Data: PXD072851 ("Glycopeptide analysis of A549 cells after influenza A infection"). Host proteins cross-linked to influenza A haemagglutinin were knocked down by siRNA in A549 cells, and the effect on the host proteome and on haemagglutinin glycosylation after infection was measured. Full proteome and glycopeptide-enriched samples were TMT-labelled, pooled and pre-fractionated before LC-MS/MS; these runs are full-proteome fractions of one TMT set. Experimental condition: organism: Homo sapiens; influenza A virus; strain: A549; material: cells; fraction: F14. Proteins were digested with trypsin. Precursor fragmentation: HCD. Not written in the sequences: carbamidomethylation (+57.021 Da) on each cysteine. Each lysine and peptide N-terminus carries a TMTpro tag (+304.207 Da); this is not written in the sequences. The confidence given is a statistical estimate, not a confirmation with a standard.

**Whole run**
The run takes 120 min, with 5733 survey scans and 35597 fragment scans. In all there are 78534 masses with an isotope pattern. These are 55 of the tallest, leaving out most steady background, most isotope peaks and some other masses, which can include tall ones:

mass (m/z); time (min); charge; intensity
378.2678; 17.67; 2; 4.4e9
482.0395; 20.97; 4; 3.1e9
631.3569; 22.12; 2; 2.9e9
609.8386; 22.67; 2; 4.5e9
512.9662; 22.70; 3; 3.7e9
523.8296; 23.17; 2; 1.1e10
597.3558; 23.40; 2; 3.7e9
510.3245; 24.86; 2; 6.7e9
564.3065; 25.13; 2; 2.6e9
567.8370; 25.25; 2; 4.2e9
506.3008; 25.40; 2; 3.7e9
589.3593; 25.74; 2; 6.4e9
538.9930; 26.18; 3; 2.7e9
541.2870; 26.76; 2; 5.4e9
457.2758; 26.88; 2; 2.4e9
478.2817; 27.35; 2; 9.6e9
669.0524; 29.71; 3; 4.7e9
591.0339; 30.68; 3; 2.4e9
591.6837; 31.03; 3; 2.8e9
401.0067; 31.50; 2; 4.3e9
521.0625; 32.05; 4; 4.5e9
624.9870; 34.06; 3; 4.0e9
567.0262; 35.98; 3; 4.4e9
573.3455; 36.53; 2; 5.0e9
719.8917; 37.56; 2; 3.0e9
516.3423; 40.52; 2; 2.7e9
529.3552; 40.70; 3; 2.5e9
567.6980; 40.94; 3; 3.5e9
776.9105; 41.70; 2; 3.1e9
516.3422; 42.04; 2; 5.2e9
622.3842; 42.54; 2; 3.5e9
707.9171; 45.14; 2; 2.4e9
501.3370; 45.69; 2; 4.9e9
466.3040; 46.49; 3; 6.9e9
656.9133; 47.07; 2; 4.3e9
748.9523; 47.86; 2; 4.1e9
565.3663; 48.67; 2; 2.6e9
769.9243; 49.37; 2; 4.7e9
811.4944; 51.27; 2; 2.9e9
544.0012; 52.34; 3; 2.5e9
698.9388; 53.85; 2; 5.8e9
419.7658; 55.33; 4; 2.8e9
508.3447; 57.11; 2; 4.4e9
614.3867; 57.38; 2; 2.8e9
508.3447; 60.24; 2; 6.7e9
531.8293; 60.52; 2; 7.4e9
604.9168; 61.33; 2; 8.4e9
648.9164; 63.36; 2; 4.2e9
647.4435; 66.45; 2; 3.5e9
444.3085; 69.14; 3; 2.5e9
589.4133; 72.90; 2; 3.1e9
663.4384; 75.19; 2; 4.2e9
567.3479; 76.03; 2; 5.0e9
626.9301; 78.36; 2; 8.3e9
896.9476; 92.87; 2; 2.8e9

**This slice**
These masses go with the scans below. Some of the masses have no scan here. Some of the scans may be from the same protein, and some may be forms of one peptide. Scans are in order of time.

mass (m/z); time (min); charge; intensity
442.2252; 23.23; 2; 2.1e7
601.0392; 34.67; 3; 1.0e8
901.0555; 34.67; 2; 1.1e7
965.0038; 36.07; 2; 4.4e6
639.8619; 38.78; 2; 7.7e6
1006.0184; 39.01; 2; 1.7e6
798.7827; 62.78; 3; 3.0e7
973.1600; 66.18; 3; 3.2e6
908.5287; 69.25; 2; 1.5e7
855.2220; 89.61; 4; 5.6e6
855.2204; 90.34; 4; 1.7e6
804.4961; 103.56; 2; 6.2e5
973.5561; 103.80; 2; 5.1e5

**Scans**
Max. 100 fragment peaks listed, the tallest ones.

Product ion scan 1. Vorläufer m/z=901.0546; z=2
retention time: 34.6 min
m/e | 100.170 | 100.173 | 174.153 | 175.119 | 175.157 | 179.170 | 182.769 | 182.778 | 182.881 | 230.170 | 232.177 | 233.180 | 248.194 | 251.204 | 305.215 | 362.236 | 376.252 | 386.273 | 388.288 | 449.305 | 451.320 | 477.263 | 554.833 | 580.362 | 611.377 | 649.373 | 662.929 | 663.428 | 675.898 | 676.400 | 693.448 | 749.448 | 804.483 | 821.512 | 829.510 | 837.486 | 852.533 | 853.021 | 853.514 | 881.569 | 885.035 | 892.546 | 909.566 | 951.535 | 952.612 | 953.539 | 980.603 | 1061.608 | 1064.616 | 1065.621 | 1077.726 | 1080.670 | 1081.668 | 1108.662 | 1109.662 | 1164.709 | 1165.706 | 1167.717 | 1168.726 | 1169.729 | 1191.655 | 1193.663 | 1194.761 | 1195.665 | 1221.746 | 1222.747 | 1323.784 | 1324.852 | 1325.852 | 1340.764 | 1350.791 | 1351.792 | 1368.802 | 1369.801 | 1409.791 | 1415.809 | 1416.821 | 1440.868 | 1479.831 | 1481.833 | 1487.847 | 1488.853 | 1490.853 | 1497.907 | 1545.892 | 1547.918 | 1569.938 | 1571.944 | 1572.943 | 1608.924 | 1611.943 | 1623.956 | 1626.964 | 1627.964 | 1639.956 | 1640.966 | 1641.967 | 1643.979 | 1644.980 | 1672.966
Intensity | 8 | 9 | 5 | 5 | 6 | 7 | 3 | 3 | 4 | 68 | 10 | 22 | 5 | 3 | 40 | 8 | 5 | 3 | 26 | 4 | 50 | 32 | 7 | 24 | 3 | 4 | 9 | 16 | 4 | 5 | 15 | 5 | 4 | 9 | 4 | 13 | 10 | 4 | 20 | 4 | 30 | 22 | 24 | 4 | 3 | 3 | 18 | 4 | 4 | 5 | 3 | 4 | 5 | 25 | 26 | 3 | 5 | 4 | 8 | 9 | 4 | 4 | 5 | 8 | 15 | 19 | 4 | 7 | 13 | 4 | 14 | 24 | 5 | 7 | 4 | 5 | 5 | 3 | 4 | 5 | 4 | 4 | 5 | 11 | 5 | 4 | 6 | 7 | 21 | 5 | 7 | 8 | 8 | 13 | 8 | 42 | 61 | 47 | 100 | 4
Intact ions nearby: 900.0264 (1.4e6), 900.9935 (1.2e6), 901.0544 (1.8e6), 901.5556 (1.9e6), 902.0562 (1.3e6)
Fragment ions: {"451.32": "y1+ +K", "580.36": "y2+ +E", "693.45": "y3+ +I", "821.51": "y4+ +Q", "892.55": "y5+ +A", "1324.85": "y6+ +K", "662.93": "y6++", "362.24": "b1+ +G", "477.26": "b2+ +D", "909.57": "b3+ +K", "980.60": "b4+ +A", "1108.66": "b5+ +Q", "554.83": "b5++", "1221.75": "b6+ +I", "611.38": "b6++", "1350.79": "b7+ +E", "675.90": "b7++", "804.48": "y4-NH3+", "881.57": "a3+", "952.61": "a4+", "1080.67": "a5+", "305.22": "intact tag", "676.40": "b7++ iso1", "1081.67": "a5+ iso1", "1109.66": "b5+ iso1", "1222.75": "b6+ iso1"}
Assignment: GDKAQIEK
Conf.: 99%

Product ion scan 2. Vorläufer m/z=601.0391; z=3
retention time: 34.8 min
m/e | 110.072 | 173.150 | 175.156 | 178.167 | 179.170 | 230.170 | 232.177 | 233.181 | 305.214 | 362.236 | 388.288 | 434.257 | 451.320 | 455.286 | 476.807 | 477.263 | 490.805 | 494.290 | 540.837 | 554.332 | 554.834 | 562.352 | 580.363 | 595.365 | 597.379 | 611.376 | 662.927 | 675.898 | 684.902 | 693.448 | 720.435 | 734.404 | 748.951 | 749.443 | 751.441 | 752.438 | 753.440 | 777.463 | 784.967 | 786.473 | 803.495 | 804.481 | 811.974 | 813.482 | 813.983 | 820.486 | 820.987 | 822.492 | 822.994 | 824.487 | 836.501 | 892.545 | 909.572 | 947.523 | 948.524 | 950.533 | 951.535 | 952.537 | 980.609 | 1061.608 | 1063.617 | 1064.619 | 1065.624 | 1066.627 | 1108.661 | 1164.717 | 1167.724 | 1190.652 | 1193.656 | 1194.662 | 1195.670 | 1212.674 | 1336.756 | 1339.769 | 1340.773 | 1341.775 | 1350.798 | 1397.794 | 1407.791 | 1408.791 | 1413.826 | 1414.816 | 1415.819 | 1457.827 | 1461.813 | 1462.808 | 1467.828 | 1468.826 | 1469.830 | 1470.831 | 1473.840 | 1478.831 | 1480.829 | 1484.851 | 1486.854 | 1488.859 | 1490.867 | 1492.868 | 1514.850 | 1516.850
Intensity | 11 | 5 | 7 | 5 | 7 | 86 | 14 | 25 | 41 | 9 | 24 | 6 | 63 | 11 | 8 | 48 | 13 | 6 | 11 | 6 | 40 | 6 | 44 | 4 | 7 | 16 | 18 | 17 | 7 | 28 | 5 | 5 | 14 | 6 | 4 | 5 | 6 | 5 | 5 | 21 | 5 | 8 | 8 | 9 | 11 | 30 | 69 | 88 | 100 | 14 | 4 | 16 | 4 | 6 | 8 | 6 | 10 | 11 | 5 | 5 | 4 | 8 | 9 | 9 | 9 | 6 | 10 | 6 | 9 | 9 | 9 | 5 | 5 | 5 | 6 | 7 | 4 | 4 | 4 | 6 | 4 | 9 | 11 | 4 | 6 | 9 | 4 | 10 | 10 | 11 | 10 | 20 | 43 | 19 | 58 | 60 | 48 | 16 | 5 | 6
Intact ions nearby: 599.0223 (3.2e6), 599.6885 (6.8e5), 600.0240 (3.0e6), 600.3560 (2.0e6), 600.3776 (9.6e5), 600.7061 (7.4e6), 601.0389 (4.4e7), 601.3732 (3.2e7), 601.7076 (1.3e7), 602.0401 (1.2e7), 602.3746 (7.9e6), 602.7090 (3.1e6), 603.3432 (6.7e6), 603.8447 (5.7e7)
Same neutral mass as scan 1, at another charge and at about the same time. The peaks in common include that scan's b6++, b7+, b7++, y1+, y2+, y3+, y5+ and y6++.
Fragment ions: {"451.32": "y1+ +K", "580.36": "y2+ +E", "693.45": "y3+ +I", "892.55": "y5+ +AQ", "662.93": "y6++ +K", "720.44": "y7++ +D", "362.24": "b1+ +G", "477.26": "b2+ +D", "909.57": "b3+ +K", "455.29": "b3++", "980.61": "b4+ +A", "490.81": "b4++", "1108.66": "b5+ +Q", "554.83": "b5++", "611.38": "b6++ +I", "1350.80": "b7+ +E", "675.90": "b7++", "562.35": "y2-H2O+", "803.50": "y4-H2O+", "804.48": "y4-NH3+", "595.37": "precursor-NH3+++", "305.21": "intact tag"}
Assignment: GDKAQIEK
Conf.: 99%

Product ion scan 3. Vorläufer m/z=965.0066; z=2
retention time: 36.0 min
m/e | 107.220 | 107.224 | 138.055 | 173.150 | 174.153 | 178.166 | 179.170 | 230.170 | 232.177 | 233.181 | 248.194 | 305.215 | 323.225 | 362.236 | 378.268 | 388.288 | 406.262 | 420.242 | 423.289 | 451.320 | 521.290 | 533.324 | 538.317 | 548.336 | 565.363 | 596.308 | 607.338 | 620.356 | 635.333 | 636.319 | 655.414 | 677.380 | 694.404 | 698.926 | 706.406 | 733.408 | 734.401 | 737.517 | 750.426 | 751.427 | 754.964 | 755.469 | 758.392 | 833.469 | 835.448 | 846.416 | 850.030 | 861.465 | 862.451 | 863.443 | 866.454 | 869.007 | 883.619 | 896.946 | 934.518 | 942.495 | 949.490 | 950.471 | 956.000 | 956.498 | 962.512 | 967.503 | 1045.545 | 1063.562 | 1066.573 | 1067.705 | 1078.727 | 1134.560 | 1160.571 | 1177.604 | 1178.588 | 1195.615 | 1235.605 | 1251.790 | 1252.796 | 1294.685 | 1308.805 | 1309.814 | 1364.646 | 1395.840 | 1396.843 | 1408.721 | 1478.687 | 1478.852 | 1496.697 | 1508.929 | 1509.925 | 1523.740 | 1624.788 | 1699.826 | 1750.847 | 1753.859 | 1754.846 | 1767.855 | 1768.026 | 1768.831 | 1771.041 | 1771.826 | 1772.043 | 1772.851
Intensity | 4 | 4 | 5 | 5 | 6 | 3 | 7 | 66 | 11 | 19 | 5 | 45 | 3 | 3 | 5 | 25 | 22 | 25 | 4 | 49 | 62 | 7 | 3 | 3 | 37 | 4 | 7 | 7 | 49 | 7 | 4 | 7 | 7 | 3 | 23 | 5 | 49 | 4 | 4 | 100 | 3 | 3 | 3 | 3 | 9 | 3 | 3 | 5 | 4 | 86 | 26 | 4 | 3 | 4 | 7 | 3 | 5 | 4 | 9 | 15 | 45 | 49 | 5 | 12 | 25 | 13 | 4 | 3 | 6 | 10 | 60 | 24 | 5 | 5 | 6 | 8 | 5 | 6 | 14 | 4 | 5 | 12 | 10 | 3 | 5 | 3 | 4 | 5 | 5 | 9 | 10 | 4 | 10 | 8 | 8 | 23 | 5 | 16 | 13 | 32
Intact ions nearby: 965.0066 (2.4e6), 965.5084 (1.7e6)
Fragment ions: {"451.32": "y1+ +K", "565.36": "y2+ +N", "694.40": "y3+ +E", "751.43": "y4+ +G", "866.45": "y5+ +D", "967.50": "y6+ +T", "1066.57": "y7+ +V", "1195.62": "y8+ +E", "1294.69": "y9+ +V", "1408.72": "y10+ +N", "1523.74": "y11+ +D", "406.26": "b1+ +T", "521.29": "b2+ +D", "635.33": "b3+ +N", "734.40": "b4+ +V", "863.44": "b5+ +E", "962.51": "b6+ +V", "1063.56": "b7+ +T", "1178.59": "b8+ +D", "1235.61": "b9+ +G", "1364.65": "b10+ +E", "1478.69": "b11+ +N", "548.34": "y2-NH3+", "677.38": "y3-NH3+", "949.49": "y6-H2O+", "950.47": "y6-NH3+", "1177.60": "y8-H2O+", "846.42": "b5-NH3+", "1045.55": "b7-H2O+", "1160.57": "b8-H2O+", "378.27": "a1+", "607.34": "a3+", "706.41": "a4+", "835.45": "a5+", "934.52": "a6+", "956.00": "precursor-H2O++", "956.50": "precursor-NH3++", "305.22": "intact tag"}
Assignment: TDNVEVTDGENK
Conf.: 99%

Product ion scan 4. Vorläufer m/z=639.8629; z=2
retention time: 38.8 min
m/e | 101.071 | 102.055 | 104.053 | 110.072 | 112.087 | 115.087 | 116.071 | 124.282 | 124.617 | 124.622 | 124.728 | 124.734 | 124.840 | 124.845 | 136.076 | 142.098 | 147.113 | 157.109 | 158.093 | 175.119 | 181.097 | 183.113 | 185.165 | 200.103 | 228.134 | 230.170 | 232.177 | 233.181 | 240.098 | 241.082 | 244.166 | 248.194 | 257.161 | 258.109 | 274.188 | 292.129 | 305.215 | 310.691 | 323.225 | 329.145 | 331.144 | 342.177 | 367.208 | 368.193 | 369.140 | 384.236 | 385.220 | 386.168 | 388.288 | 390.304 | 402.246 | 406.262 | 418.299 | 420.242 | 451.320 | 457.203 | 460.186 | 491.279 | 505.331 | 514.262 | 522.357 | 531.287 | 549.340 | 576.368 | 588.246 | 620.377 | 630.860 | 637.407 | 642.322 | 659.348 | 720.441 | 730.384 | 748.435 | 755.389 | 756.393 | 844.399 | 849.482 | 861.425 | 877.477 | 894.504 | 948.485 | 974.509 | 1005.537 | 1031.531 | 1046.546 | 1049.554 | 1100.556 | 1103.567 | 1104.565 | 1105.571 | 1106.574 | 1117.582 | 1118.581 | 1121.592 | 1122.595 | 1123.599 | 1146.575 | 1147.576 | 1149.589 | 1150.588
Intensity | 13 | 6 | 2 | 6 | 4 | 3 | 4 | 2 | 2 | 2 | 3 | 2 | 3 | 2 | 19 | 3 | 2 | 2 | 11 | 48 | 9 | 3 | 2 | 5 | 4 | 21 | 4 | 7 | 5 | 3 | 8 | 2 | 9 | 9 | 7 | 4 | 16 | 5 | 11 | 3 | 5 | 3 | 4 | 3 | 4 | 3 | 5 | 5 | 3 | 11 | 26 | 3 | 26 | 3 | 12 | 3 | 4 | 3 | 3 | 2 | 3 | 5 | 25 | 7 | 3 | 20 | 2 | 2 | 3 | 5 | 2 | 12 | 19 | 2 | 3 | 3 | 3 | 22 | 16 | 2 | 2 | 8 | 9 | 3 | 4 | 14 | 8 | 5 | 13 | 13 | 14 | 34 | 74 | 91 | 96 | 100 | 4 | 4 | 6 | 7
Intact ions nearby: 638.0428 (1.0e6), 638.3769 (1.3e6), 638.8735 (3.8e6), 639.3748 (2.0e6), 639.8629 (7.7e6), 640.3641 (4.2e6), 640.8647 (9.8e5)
Fragment ions: {"175.12": "y1+ +R", "274.19": "y2+ +V", "402.25": "y3+ +Q", "531.29": "y4+ +E", "659.35": "y5+ +Q", "730.38": "y6+ +A", "861.43": "y7+ +M", "418.30": "b1+ +L", "549.34": "b2+ +M", "620.38": "b3+ +A", "748.44": "b4+ +Q", "877.48": "b5+ +E", "1005.54": "b6+ +Q", "157.11": "y1-H2O+", "158.09": "y1-NH3+", "257.16": "y2-NH3+", "384.24": "y3-H2O+", "385.22": "y3-NH3+", "514.26": "y4-NH3+", "642.32": "y5-NH3+", "844.40": "y7-NH3+", "390.30": "a1+", "720.44": "a4+", "849.48": "a5+", "630.86": "precursor-H2O++", "329.15": "int(AQE)", "331.14": "int(MAQ)", "386.17": "int(QEQ)", "457.20": "int(AQEQ)", "460.19": "int(MAQE)", "101.07": "imm(Q)", "102.06": "imm(E)", "104.05": "imm(M)", "112.09": "imm(R-NH3)", "305.22": "intact tag"}
Assignment: LMAQEQVR
Conf.: 99%

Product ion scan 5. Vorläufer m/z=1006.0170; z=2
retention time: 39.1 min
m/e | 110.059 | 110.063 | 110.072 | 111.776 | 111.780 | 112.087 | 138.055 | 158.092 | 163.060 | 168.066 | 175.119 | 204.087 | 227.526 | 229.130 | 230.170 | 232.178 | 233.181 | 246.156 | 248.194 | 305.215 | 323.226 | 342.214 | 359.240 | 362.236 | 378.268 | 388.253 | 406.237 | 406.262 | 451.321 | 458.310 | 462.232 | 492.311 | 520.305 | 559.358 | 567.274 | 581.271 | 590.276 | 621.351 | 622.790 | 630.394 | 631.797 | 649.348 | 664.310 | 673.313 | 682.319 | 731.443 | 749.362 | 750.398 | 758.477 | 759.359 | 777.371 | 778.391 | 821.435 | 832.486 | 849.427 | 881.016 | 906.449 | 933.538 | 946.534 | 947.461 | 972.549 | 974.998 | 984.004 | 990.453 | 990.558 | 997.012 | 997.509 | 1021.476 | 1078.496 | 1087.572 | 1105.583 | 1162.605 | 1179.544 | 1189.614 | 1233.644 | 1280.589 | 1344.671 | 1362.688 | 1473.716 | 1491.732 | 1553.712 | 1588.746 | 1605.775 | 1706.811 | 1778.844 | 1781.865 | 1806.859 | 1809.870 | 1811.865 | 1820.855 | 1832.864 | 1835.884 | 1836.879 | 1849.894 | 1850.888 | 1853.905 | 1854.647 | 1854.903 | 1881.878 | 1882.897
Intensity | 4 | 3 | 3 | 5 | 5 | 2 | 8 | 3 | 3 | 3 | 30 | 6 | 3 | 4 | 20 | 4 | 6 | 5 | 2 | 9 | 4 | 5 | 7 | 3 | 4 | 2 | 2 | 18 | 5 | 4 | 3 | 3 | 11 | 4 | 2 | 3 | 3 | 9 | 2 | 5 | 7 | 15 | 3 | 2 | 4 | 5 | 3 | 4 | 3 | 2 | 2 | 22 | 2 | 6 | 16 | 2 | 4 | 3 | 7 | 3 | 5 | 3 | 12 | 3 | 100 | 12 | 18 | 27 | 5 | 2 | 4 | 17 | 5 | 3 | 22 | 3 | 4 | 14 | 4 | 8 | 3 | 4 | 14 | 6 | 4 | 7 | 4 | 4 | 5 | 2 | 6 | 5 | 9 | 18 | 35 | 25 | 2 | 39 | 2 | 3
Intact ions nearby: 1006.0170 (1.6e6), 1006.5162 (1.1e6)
Fragment ions: {"175.12": "y1+ +R", "246.16": "y2+ +A", "359.24": "y3+ +L", "458.31": "y4+ +V", "559.36": "y5+ +T", "630.39": "y6+ +A", "731.44": "y7+ +T", "832.49": "y8+ +T", "933.54": "y9+ +T", "990.56": "y10+ +G", "1105.58": "y11+ +D", "1162.61": "y12+ +G", "1233.64": "y13+ +A", "1362.69": "y14+ +E", "1491.73": "y15+ +E", "1605.78": "y16+ +N", "406.26": "b1+ +T", "520.31": "b2+ +N", "649.35": "b3+ +E", "778.39": "b4+ +E", "849.43": "b5+ +A", "906.45": "b6+ +G", "1021.48": "b7+ +D", "1078.50": "b8+ +G", "1179.54": "b9+ +T", "1280.59": "b10+ +T", "1553.71": "b13+ +TAT", "158.09": "y1-NH3+", "229.13": "y2-NH3+", "342.21": "y3-NH3+", "972.55": "y10-H2O+", "1087.57": "y11-H2O+", "1344.67": "y14-H2O+", "1473.72": "y15-H2O+", "1588.75": "y16-NH3+", "378.27": "a1+", "492.31": "a2+", "621.35": "a3+", "750.40": "a4+", "821.44": "a5+", "997.01": "precursor-H2O++", "997.51": "precursor-NH3++", "112.09": "imm(R-NH3)", "305.22": "intact tag"}
Assignment: TNEEAGDGTTTATVLAR
Conf.: 99%

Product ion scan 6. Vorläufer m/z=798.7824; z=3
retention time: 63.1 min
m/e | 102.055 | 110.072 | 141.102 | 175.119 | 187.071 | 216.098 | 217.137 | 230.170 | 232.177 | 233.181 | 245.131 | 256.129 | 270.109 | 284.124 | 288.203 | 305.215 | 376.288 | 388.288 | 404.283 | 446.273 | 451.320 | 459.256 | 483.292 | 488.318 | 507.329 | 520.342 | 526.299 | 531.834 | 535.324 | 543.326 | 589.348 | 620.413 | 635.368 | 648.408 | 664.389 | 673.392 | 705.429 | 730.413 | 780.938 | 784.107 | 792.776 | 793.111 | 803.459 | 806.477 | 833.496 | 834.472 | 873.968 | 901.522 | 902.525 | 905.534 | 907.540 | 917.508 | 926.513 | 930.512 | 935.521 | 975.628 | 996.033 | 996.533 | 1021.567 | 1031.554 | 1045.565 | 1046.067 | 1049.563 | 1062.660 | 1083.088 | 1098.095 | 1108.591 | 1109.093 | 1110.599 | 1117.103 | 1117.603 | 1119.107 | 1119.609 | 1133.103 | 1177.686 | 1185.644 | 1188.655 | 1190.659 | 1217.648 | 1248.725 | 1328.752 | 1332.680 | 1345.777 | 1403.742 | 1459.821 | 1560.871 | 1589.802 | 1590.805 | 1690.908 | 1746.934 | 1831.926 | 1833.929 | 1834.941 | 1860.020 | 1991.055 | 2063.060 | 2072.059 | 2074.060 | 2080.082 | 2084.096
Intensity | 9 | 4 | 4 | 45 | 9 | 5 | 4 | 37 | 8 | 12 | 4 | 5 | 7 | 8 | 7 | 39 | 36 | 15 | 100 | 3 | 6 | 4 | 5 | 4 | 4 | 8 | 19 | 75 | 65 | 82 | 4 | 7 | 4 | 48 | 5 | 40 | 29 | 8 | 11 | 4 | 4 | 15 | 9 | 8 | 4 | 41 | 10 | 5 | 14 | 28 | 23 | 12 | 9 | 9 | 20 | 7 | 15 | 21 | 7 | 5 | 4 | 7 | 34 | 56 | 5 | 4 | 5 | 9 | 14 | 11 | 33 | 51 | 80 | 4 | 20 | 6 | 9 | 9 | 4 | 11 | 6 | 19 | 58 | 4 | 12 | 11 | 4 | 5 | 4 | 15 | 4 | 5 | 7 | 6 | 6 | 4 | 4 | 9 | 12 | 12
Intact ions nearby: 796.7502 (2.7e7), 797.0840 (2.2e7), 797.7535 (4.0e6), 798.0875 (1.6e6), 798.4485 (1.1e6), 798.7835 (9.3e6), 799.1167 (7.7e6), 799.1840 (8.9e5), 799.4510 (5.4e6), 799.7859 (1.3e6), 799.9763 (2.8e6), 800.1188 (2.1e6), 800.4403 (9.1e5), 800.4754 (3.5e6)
Fragment ions: {"175.12": "y1+ +R", "288.20": "y2+ +I", "446.27": "y4+ +GT", "543.33": "y5+ +P", "975.63": "y6+ +K", "488.32": "y6++", "1062.66": "y7+ +S", "531.83": "y7++", "1177.69": "y8+ +D", "589.35": "y8++", "1248.73": "y9+ +A", "1345.78": "y10+ +P", "673.39": "y10++", "1459.82": "y11+ +N", "730.41": "y11++", "1560.87": "y12+ +T", "780.94": "y12++", "1746.93": "y14+ +GE", "873.97": "y14++", "1860.02": "y15+ +L", "930.51": "y15++", "1991.06": "y16+ +M", "996.03": "y16++", "404.28": "b1+ +V", "535.32": "b2+ +M", "648.41": "b3+ +L", "705.43": "b4+ +G", "834.47": "b5+ +E", "935.52": "b6+ +T", "1049.56": "b7+ +N", "1217.65": "b9+ +PA", "1332.68": "b10+ +D", "926.51": "b12++ +SK", "526.30": "y5-NH3+", "1328.75": "y10-NH3+", "664.39": "y10-H2O++", "917.51": "b6-H2O+", "1031.55": "b7-H2O+", "1045.57": "b15-NH3++", "376.29": "a1+", "507.33": "a2+", "620.41": "a3+", "806.48": "a5+", "1021.57": "a7+", "792.78": "precursor-H2O+++", "793.11": "precursor-NH3+++", "187.07": "int(GE)", "216.10": "int(TN)", "217.14": "int(ML-CO)", "245.13": "int(ML)", "256.13": "int(PGT)", "284.12": "int(PAD)", "520.34": "int(SK)", "635.37": "int(DSK)", "803.46": "int(PADSK)", "102.06": "imm(E)", "305.22": "intact tag", "996.53": "y16++ iso1", "1046.07": "b15-NH3++ iso1"}
Assignment: VMLGETNPADSKPGTIR
Conf.: 99%

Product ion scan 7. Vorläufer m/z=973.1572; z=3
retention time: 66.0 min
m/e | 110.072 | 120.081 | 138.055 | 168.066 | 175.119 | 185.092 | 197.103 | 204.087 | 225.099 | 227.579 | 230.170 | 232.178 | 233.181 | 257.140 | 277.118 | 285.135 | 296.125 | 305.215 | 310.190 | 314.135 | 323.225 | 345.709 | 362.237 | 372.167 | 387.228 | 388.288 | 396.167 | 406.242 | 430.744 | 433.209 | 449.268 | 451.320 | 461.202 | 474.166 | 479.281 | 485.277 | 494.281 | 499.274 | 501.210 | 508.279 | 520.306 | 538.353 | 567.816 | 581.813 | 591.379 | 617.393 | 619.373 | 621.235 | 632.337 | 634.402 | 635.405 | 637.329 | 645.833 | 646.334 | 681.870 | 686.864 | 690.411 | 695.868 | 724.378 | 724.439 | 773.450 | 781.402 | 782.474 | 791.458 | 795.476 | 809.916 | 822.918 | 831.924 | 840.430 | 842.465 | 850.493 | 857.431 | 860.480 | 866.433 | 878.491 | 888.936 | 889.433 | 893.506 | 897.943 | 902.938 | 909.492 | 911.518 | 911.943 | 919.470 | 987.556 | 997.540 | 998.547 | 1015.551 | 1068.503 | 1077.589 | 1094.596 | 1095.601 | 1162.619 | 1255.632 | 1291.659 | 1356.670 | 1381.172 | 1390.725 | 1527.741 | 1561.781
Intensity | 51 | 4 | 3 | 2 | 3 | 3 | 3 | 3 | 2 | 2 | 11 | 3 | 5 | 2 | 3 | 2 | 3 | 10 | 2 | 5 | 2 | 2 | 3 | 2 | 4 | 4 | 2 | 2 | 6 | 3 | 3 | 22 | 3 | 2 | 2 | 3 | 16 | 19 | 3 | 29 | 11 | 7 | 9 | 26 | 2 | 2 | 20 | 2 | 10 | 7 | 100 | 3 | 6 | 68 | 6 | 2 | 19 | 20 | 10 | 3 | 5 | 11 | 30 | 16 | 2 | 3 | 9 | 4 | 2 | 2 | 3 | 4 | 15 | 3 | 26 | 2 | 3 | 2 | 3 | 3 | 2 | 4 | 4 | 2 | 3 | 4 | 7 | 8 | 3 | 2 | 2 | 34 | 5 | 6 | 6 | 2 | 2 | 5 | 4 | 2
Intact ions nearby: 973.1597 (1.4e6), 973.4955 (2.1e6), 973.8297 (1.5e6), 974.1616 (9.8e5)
Fragment ions: {"451.32": "y1+ +K", "538.35": "y2+ +S", "635.41": "y3+ +P", "782.47": "y4+ +F", "911.52": "y5+ +E", "998.55": "y6+ +S", "1095.60": "y7+ +P", "1255.63": "y8+ +C", "1356.67": "y9+ +T", "1527.74": "y11+ +GN", "362.24": "b1+ +G", "449.27": "b2+ +S", "520.31": "b3+ +A", "619.37": "b4+ +V", "690.41": "b5+ +A", "791.46": "b6+ +T", "878.49": "b7+ +S", "1015.55": "b8+ +H", "508.28": "b8++", "1162.62": "b9+ +F", "581.81": "b9++", "1291.66": "b10+ +E", "646.33": "b10++", "1390.73": "b11+ +V", "695.87": "b11++", "724.38": "b12++ +G", "1561.78": "b13+ +N", "781.40": "b13++", "831.92": "b14++ +T", "911.94": "b15++ +C", "1068.50": "b18++ +PSE", "617.39": "y3-H2O+", "893.51": "y5-H2O+", "1077.59": "y7-H2O+", "773.45": "b6-H2O+", "860.48": "b7-H2O+", "997.54": "b8-H2O+", "499.27": "b8-H2O++", "637.33": "b10-H2O++", "686.86": "b11-H2O++", "822.92": "b14-H2O++", "902.94": "b15-H2O++", "591.38": "a4+", "850.49": "a7+", "987.56": "a8+", "185.09": "int(PS)", "197.10": "int(SH-CO)", "225.10": "int(SH)", "257.14": "int(HF-CO)", "277.12": "int(FE)", "285.14": "int(HF)", "296.13": "int(PSE-H2O)", "314.14": "int(PSE)", "372.17": "int(SHF)", "433.21": "int(FEVG)", "461.20": "int(PSEF)", "474.17": "int(CPSE)", "501.21": "int(SHFE)", "110.07": "imm(H)", "120.08": "imm(F)", "305.22": "intact tag"}
Assignment: GSAVATSHFEVGNTCPSEFPSK
Conf.: 99%

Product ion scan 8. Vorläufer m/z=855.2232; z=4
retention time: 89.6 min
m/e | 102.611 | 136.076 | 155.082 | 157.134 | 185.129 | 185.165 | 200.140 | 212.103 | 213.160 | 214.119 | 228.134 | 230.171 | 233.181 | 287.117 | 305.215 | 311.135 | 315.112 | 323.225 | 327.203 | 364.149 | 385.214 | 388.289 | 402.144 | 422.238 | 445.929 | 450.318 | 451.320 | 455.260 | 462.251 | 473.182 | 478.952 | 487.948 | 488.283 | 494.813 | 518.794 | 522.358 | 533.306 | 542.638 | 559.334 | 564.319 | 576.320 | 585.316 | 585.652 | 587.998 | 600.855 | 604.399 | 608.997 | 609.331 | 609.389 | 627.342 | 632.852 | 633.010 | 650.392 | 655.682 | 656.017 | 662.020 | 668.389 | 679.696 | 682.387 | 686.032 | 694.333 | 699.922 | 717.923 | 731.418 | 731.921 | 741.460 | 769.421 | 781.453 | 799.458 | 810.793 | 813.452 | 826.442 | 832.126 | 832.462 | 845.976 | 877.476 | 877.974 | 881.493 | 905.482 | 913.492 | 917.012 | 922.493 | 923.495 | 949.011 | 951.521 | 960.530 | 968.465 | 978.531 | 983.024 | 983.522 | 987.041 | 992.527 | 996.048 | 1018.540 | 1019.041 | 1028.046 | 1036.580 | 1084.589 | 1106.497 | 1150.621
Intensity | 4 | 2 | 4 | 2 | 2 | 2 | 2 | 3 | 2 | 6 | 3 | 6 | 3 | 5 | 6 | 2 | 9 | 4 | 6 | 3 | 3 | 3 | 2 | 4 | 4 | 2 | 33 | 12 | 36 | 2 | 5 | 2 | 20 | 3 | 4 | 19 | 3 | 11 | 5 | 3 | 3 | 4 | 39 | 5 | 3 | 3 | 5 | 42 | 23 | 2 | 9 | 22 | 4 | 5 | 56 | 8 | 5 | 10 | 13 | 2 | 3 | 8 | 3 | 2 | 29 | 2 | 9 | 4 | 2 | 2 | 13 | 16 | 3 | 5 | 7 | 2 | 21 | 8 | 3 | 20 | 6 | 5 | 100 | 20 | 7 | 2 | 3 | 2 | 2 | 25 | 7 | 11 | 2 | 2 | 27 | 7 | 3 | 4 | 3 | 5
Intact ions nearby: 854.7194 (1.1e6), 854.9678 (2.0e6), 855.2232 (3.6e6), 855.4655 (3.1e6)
Fragment ions: {"451.32": "y1+ +K", "522.36": "y2+ +A", "609.39": "y3+ +S", "769.42": "y4+ +C", "385.21": "y4++", "826.44": "y5+ +G", "923.50": "y6+ +P", "462.25": "y6++", "1036.58": "y7+ +L", "518.79": "y7++", "1150.62": "y8+ +N", "494.81": "b3++ +NKH", "559.33": "b4++ +E", "632.85": "b5++ +M[Oxidation]", "422.24": "b5+++", "682.39": "b6++ +V", "455.26": "b6+++", "731.92": "b7++ +V", "488.28": "b7+++", "813.45": "b8++ +Y", "542.64": "b8+++", "877.97": "b9++ +E", "585.65": "b9+++", "913.49": "b10++ +A", "609.33": "b10+++", "949.01": "b11++ +A", "633.01": "b11+++", "992.53": "b12++ +S", "662.02": "b12+++", "1028.05": "b13++ +A", "1084.59": "b14++ +I", "832.13": "b17+++ +VNL", "905.48": "y6-H2O+", "1018.54": "y17-H2O++", "983.52": "b12-H2O++", "1019.04": "b13-H2O++", "155.08": "int(PG)", "157.13": "int(AI-CO)", "185.13": "int(AI)", "185.17": "int(IV-CO)", "200.14": "int(NL-CO)", "213.16": "int(IV)", "214.12": "int(VN)", "228.13": "int(NL)", "315.11": "int(PGC)", "327.20": "int(IVN)", "364.15": "int(YEA)", "402.14": "int(PGCS)", "473.18": "int(PGCSA)", "136.08": "imm(Y)", "305.22": "intact tag", "832.46": "b17+++ iso1"}
Assignment: NKHEM[Oxidation]VVYEAASAIVNLPGCSAK with an M+1 precursor
Conf.: 99%

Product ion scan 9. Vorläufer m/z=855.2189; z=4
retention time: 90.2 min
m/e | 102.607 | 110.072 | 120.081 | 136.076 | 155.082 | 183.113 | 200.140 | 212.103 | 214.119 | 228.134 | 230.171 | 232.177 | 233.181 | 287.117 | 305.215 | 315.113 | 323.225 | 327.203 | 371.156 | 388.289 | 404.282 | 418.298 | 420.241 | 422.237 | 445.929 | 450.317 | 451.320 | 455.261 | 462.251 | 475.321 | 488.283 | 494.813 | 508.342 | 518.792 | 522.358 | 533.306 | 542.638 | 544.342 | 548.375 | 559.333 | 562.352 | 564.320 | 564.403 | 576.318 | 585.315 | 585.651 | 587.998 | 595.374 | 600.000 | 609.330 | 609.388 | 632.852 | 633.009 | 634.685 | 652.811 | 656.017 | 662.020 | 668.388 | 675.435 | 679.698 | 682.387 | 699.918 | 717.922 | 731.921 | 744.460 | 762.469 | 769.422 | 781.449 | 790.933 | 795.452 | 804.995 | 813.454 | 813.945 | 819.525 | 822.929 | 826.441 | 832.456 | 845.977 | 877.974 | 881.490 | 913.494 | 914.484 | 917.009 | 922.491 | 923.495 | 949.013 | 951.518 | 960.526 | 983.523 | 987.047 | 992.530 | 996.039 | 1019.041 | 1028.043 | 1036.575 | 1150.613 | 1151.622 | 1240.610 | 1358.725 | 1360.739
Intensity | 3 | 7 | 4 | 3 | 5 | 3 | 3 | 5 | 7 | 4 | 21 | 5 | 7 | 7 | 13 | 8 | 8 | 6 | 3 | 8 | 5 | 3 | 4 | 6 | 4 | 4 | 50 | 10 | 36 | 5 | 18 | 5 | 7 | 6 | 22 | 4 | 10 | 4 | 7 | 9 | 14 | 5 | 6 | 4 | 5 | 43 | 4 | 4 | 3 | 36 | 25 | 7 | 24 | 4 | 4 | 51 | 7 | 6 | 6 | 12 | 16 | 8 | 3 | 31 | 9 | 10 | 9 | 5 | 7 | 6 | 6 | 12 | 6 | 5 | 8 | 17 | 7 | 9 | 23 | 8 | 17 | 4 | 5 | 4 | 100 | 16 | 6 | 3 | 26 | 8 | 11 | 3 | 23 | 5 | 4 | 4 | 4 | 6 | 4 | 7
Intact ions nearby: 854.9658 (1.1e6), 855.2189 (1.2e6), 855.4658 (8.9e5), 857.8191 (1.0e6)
Fragment ions: {"451.32": "y1+ +K", "522.36": "y2+ +A", "609.39": "y3+ +S", "769.42": "y4+ +C", "826.44": "y5+ +G", "923.50": "y6+ +P", "462.25": "y6++", "1036.58": "y7+ +L", "518.79": "y7++", "1150.61": "y8+ +N", "494.81": "b3++ +NKH", "559.33": "b4++ +E", "632.85": "b5++ +M[Oxidation]", "422.24": "b5+++", "682.39": "b6++ +V", "455.26": "b6+++", "731.92": "b7++ +V", "488.28": "b7+++", "813.45": "b8++ +Y", "542.64": "b8+++", "877.97": "b9++ +E", "585.65": "b9+++", "913.49": "b10++ +A", "609.33": "b10+++", "949.01": "b11++ +A", "633.01": "b11+++", "992.53": "b12++ +S", "662.02": "b12+++", "1028.04": "b13++ +A", "983.52": "b12-H2O++", "1019.04": "b13-H2O++", "155.08": "int(PG)", "200.14": "int(NL-CO)", "214.12": "int(VN)", "228.13": "int(NL)", "315.11": "int(PGC)", "327.20": "int(IVN)", "110.07": "imm(H)", "136.08": "imm(Y)", "305.22": "intact tag", "1151.62": "y8+ iso1"}
Assignment: NKHEM[Oxidation]VVYEAASAIVNLPGCSAK with an M+1 precursor
Conf.: 99%

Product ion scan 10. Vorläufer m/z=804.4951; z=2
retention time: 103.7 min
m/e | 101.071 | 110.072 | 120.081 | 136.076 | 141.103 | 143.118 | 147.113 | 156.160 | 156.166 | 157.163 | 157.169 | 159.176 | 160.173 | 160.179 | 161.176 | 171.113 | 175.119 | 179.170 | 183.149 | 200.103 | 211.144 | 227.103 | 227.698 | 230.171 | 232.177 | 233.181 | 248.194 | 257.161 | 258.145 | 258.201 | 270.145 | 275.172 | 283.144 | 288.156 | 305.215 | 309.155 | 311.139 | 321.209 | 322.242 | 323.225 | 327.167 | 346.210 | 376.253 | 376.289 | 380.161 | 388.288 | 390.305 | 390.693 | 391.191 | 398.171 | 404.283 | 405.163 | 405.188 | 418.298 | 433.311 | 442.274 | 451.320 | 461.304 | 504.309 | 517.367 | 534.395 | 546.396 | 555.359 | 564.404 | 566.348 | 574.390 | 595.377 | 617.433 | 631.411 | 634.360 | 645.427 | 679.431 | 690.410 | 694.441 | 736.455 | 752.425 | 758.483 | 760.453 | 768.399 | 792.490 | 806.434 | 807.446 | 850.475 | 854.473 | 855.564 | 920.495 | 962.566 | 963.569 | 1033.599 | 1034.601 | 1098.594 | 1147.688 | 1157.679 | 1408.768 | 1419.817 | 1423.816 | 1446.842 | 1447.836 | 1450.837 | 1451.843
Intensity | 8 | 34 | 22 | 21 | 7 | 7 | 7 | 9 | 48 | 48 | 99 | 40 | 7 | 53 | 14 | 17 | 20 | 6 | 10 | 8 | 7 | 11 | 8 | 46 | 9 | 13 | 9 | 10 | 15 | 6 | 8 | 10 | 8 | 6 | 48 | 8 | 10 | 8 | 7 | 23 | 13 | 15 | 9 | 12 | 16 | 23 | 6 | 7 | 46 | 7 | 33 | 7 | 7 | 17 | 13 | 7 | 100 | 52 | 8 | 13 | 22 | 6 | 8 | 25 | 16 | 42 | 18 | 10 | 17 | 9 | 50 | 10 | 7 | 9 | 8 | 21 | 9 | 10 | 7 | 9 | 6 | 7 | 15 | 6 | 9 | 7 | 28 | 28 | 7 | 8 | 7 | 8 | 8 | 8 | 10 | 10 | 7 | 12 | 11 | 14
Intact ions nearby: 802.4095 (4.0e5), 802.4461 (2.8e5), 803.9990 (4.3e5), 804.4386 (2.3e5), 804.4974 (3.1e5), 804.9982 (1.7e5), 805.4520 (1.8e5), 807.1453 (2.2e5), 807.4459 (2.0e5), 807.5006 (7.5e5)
Fragment ions: {"451.32": "y1+ +K", "752.43": "y4+ +PGM[Oxidation]", "962.57": "y6+ +PL", "1033.60": "y7+ +A", "404.28": "b1+ +V", "461.30": "b2+ +G", "574.39": "b3+ +L", "645.43": "b4+ +A", "855.56": "b6+ +PL", "376.29": "a1+", "433.31": "a2+", "546.40": "a3+", "617.43": "a4+", "305.22": "intact tag", "963.57": "y6+ iso1", "1034.60": "y7+ iso1"}
Assignment: VGLAPLPGM[Oxidation]K with an M+1 precursor
Conf.: 95%

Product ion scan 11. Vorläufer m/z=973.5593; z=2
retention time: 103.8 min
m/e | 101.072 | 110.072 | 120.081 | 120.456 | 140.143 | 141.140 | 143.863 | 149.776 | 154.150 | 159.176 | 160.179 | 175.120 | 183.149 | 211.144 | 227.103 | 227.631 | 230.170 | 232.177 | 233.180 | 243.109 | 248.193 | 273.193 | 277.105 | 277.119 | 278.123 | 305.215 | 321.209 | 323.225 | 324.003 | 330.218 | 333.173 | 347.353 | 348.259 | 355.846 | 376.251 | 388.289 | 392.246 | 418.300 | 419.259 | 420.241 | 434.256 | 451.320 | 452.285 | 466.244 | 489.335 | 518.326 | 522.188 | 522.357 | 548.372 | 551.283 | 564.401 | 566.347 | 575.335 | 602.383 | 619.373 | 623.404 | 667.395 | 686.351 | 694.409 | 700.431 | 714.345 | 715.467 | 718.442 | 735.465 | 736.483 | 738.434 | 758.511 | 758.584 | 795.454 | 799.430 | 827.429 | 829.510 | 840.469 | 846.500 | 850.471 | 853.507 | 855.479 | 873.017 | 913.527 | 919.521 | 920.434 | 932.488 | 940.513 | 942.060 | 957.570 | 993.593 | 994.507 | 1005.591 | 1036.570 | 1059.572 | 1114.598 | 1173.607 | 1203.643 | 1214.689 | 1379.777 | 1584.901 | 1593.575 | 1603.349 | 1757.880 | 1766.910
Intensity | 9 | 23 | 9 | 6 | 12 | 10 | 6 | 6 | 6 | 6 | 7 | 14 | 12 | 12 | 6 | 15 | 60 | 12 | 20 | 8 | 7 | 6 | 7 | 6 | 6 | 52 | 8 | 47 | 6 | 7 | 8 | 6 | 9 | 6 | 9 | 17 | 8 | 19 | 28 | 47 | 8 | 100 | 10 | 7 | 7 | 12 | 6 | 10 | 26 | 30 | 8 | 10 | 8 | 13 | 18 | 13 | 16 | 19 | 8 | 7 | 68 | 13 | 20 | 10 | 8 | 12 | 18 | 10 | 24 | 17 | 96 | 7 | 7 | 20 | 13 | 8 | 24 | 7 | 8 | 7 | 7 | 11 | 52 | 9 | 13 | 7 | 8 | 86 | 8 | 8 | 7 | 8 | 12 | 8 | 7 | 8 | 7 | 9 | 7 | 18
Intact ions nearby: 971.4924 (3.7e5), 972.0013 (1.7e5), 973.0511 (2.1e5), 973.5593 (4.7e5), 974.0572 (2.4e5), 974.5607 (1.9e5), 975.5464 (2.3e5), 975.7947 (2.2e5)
Fragment ions: {"451.32": "y1+ +K", "566.35": "y2+ +D", "667.40": "y3+ +T", "738.43": "y4+ +A", "795.45": "y5+ +G", "1005.59": "y7+ +PL", "420.24": "b1+ +D", "551.28": "b2+ +M", "714.35": "b3+ +Y", "827.43": "b4+ +L", "940.51": "b5+ +I", "392.25": "a1+", "686.35": "a3+", "799.43": "a4+", "305.22": "intact tag"}
Assignment: DMYLIPLGATDK with an M+1 precursor
Conf.: 99%

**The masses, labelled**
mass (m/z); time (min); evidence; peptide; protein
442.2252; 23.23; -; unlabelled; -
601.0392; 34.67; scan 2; GDKAQIEK; HSPD1
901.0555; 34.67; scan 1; GDKAQIEK; HSPD1
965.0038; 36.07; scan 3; TDNVEVTDGENK; PHF3
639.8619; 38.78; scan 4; LMAQEQVR; PHF3
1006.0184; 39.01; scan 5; TNEEAGDGTTTATVLAR; HSPD1
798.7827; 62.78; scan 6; VMLGETNPADSKPGTIR; NME1 (or a close relative)
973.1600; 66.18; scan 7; GSAVATSHFEVGNTCPSEFPSK; PHF3
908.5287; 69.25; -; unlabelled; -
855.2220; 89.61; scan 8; NKHEM[Oxidation]VVYEAASAIVNLPGCSAK with an M+1 precursor; COPG1
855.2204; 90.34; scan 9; NKHEM[Oxidation]VVYEAASAIVNLPGCSAK with an M+1 precursor; COPG1
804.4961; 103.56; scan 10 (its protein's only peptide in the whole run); VGLAPLPGM[Oxidation]K with an M+1 precursor; PTPRG (rests on one peptide)
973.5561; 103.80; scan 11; DMYLIPLGATDK with an M+1 precursor; PHF3

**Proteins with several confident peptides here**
- Scans 1, 2 and 5: 2 peptides of 60 kDa heat shock protein, mitochondrial (HSPD1, P10809). These scans cover residues 105-121 and 362-369 of its 573 residues.
- Scans 3, 4, 7 and 11: 4 peptides of PHD finger protein 3 (PHF3, Q92576). These scans cover residues 132-139, 1310-1321, 1510-1521 and 1757-1778 of its 2039 residues.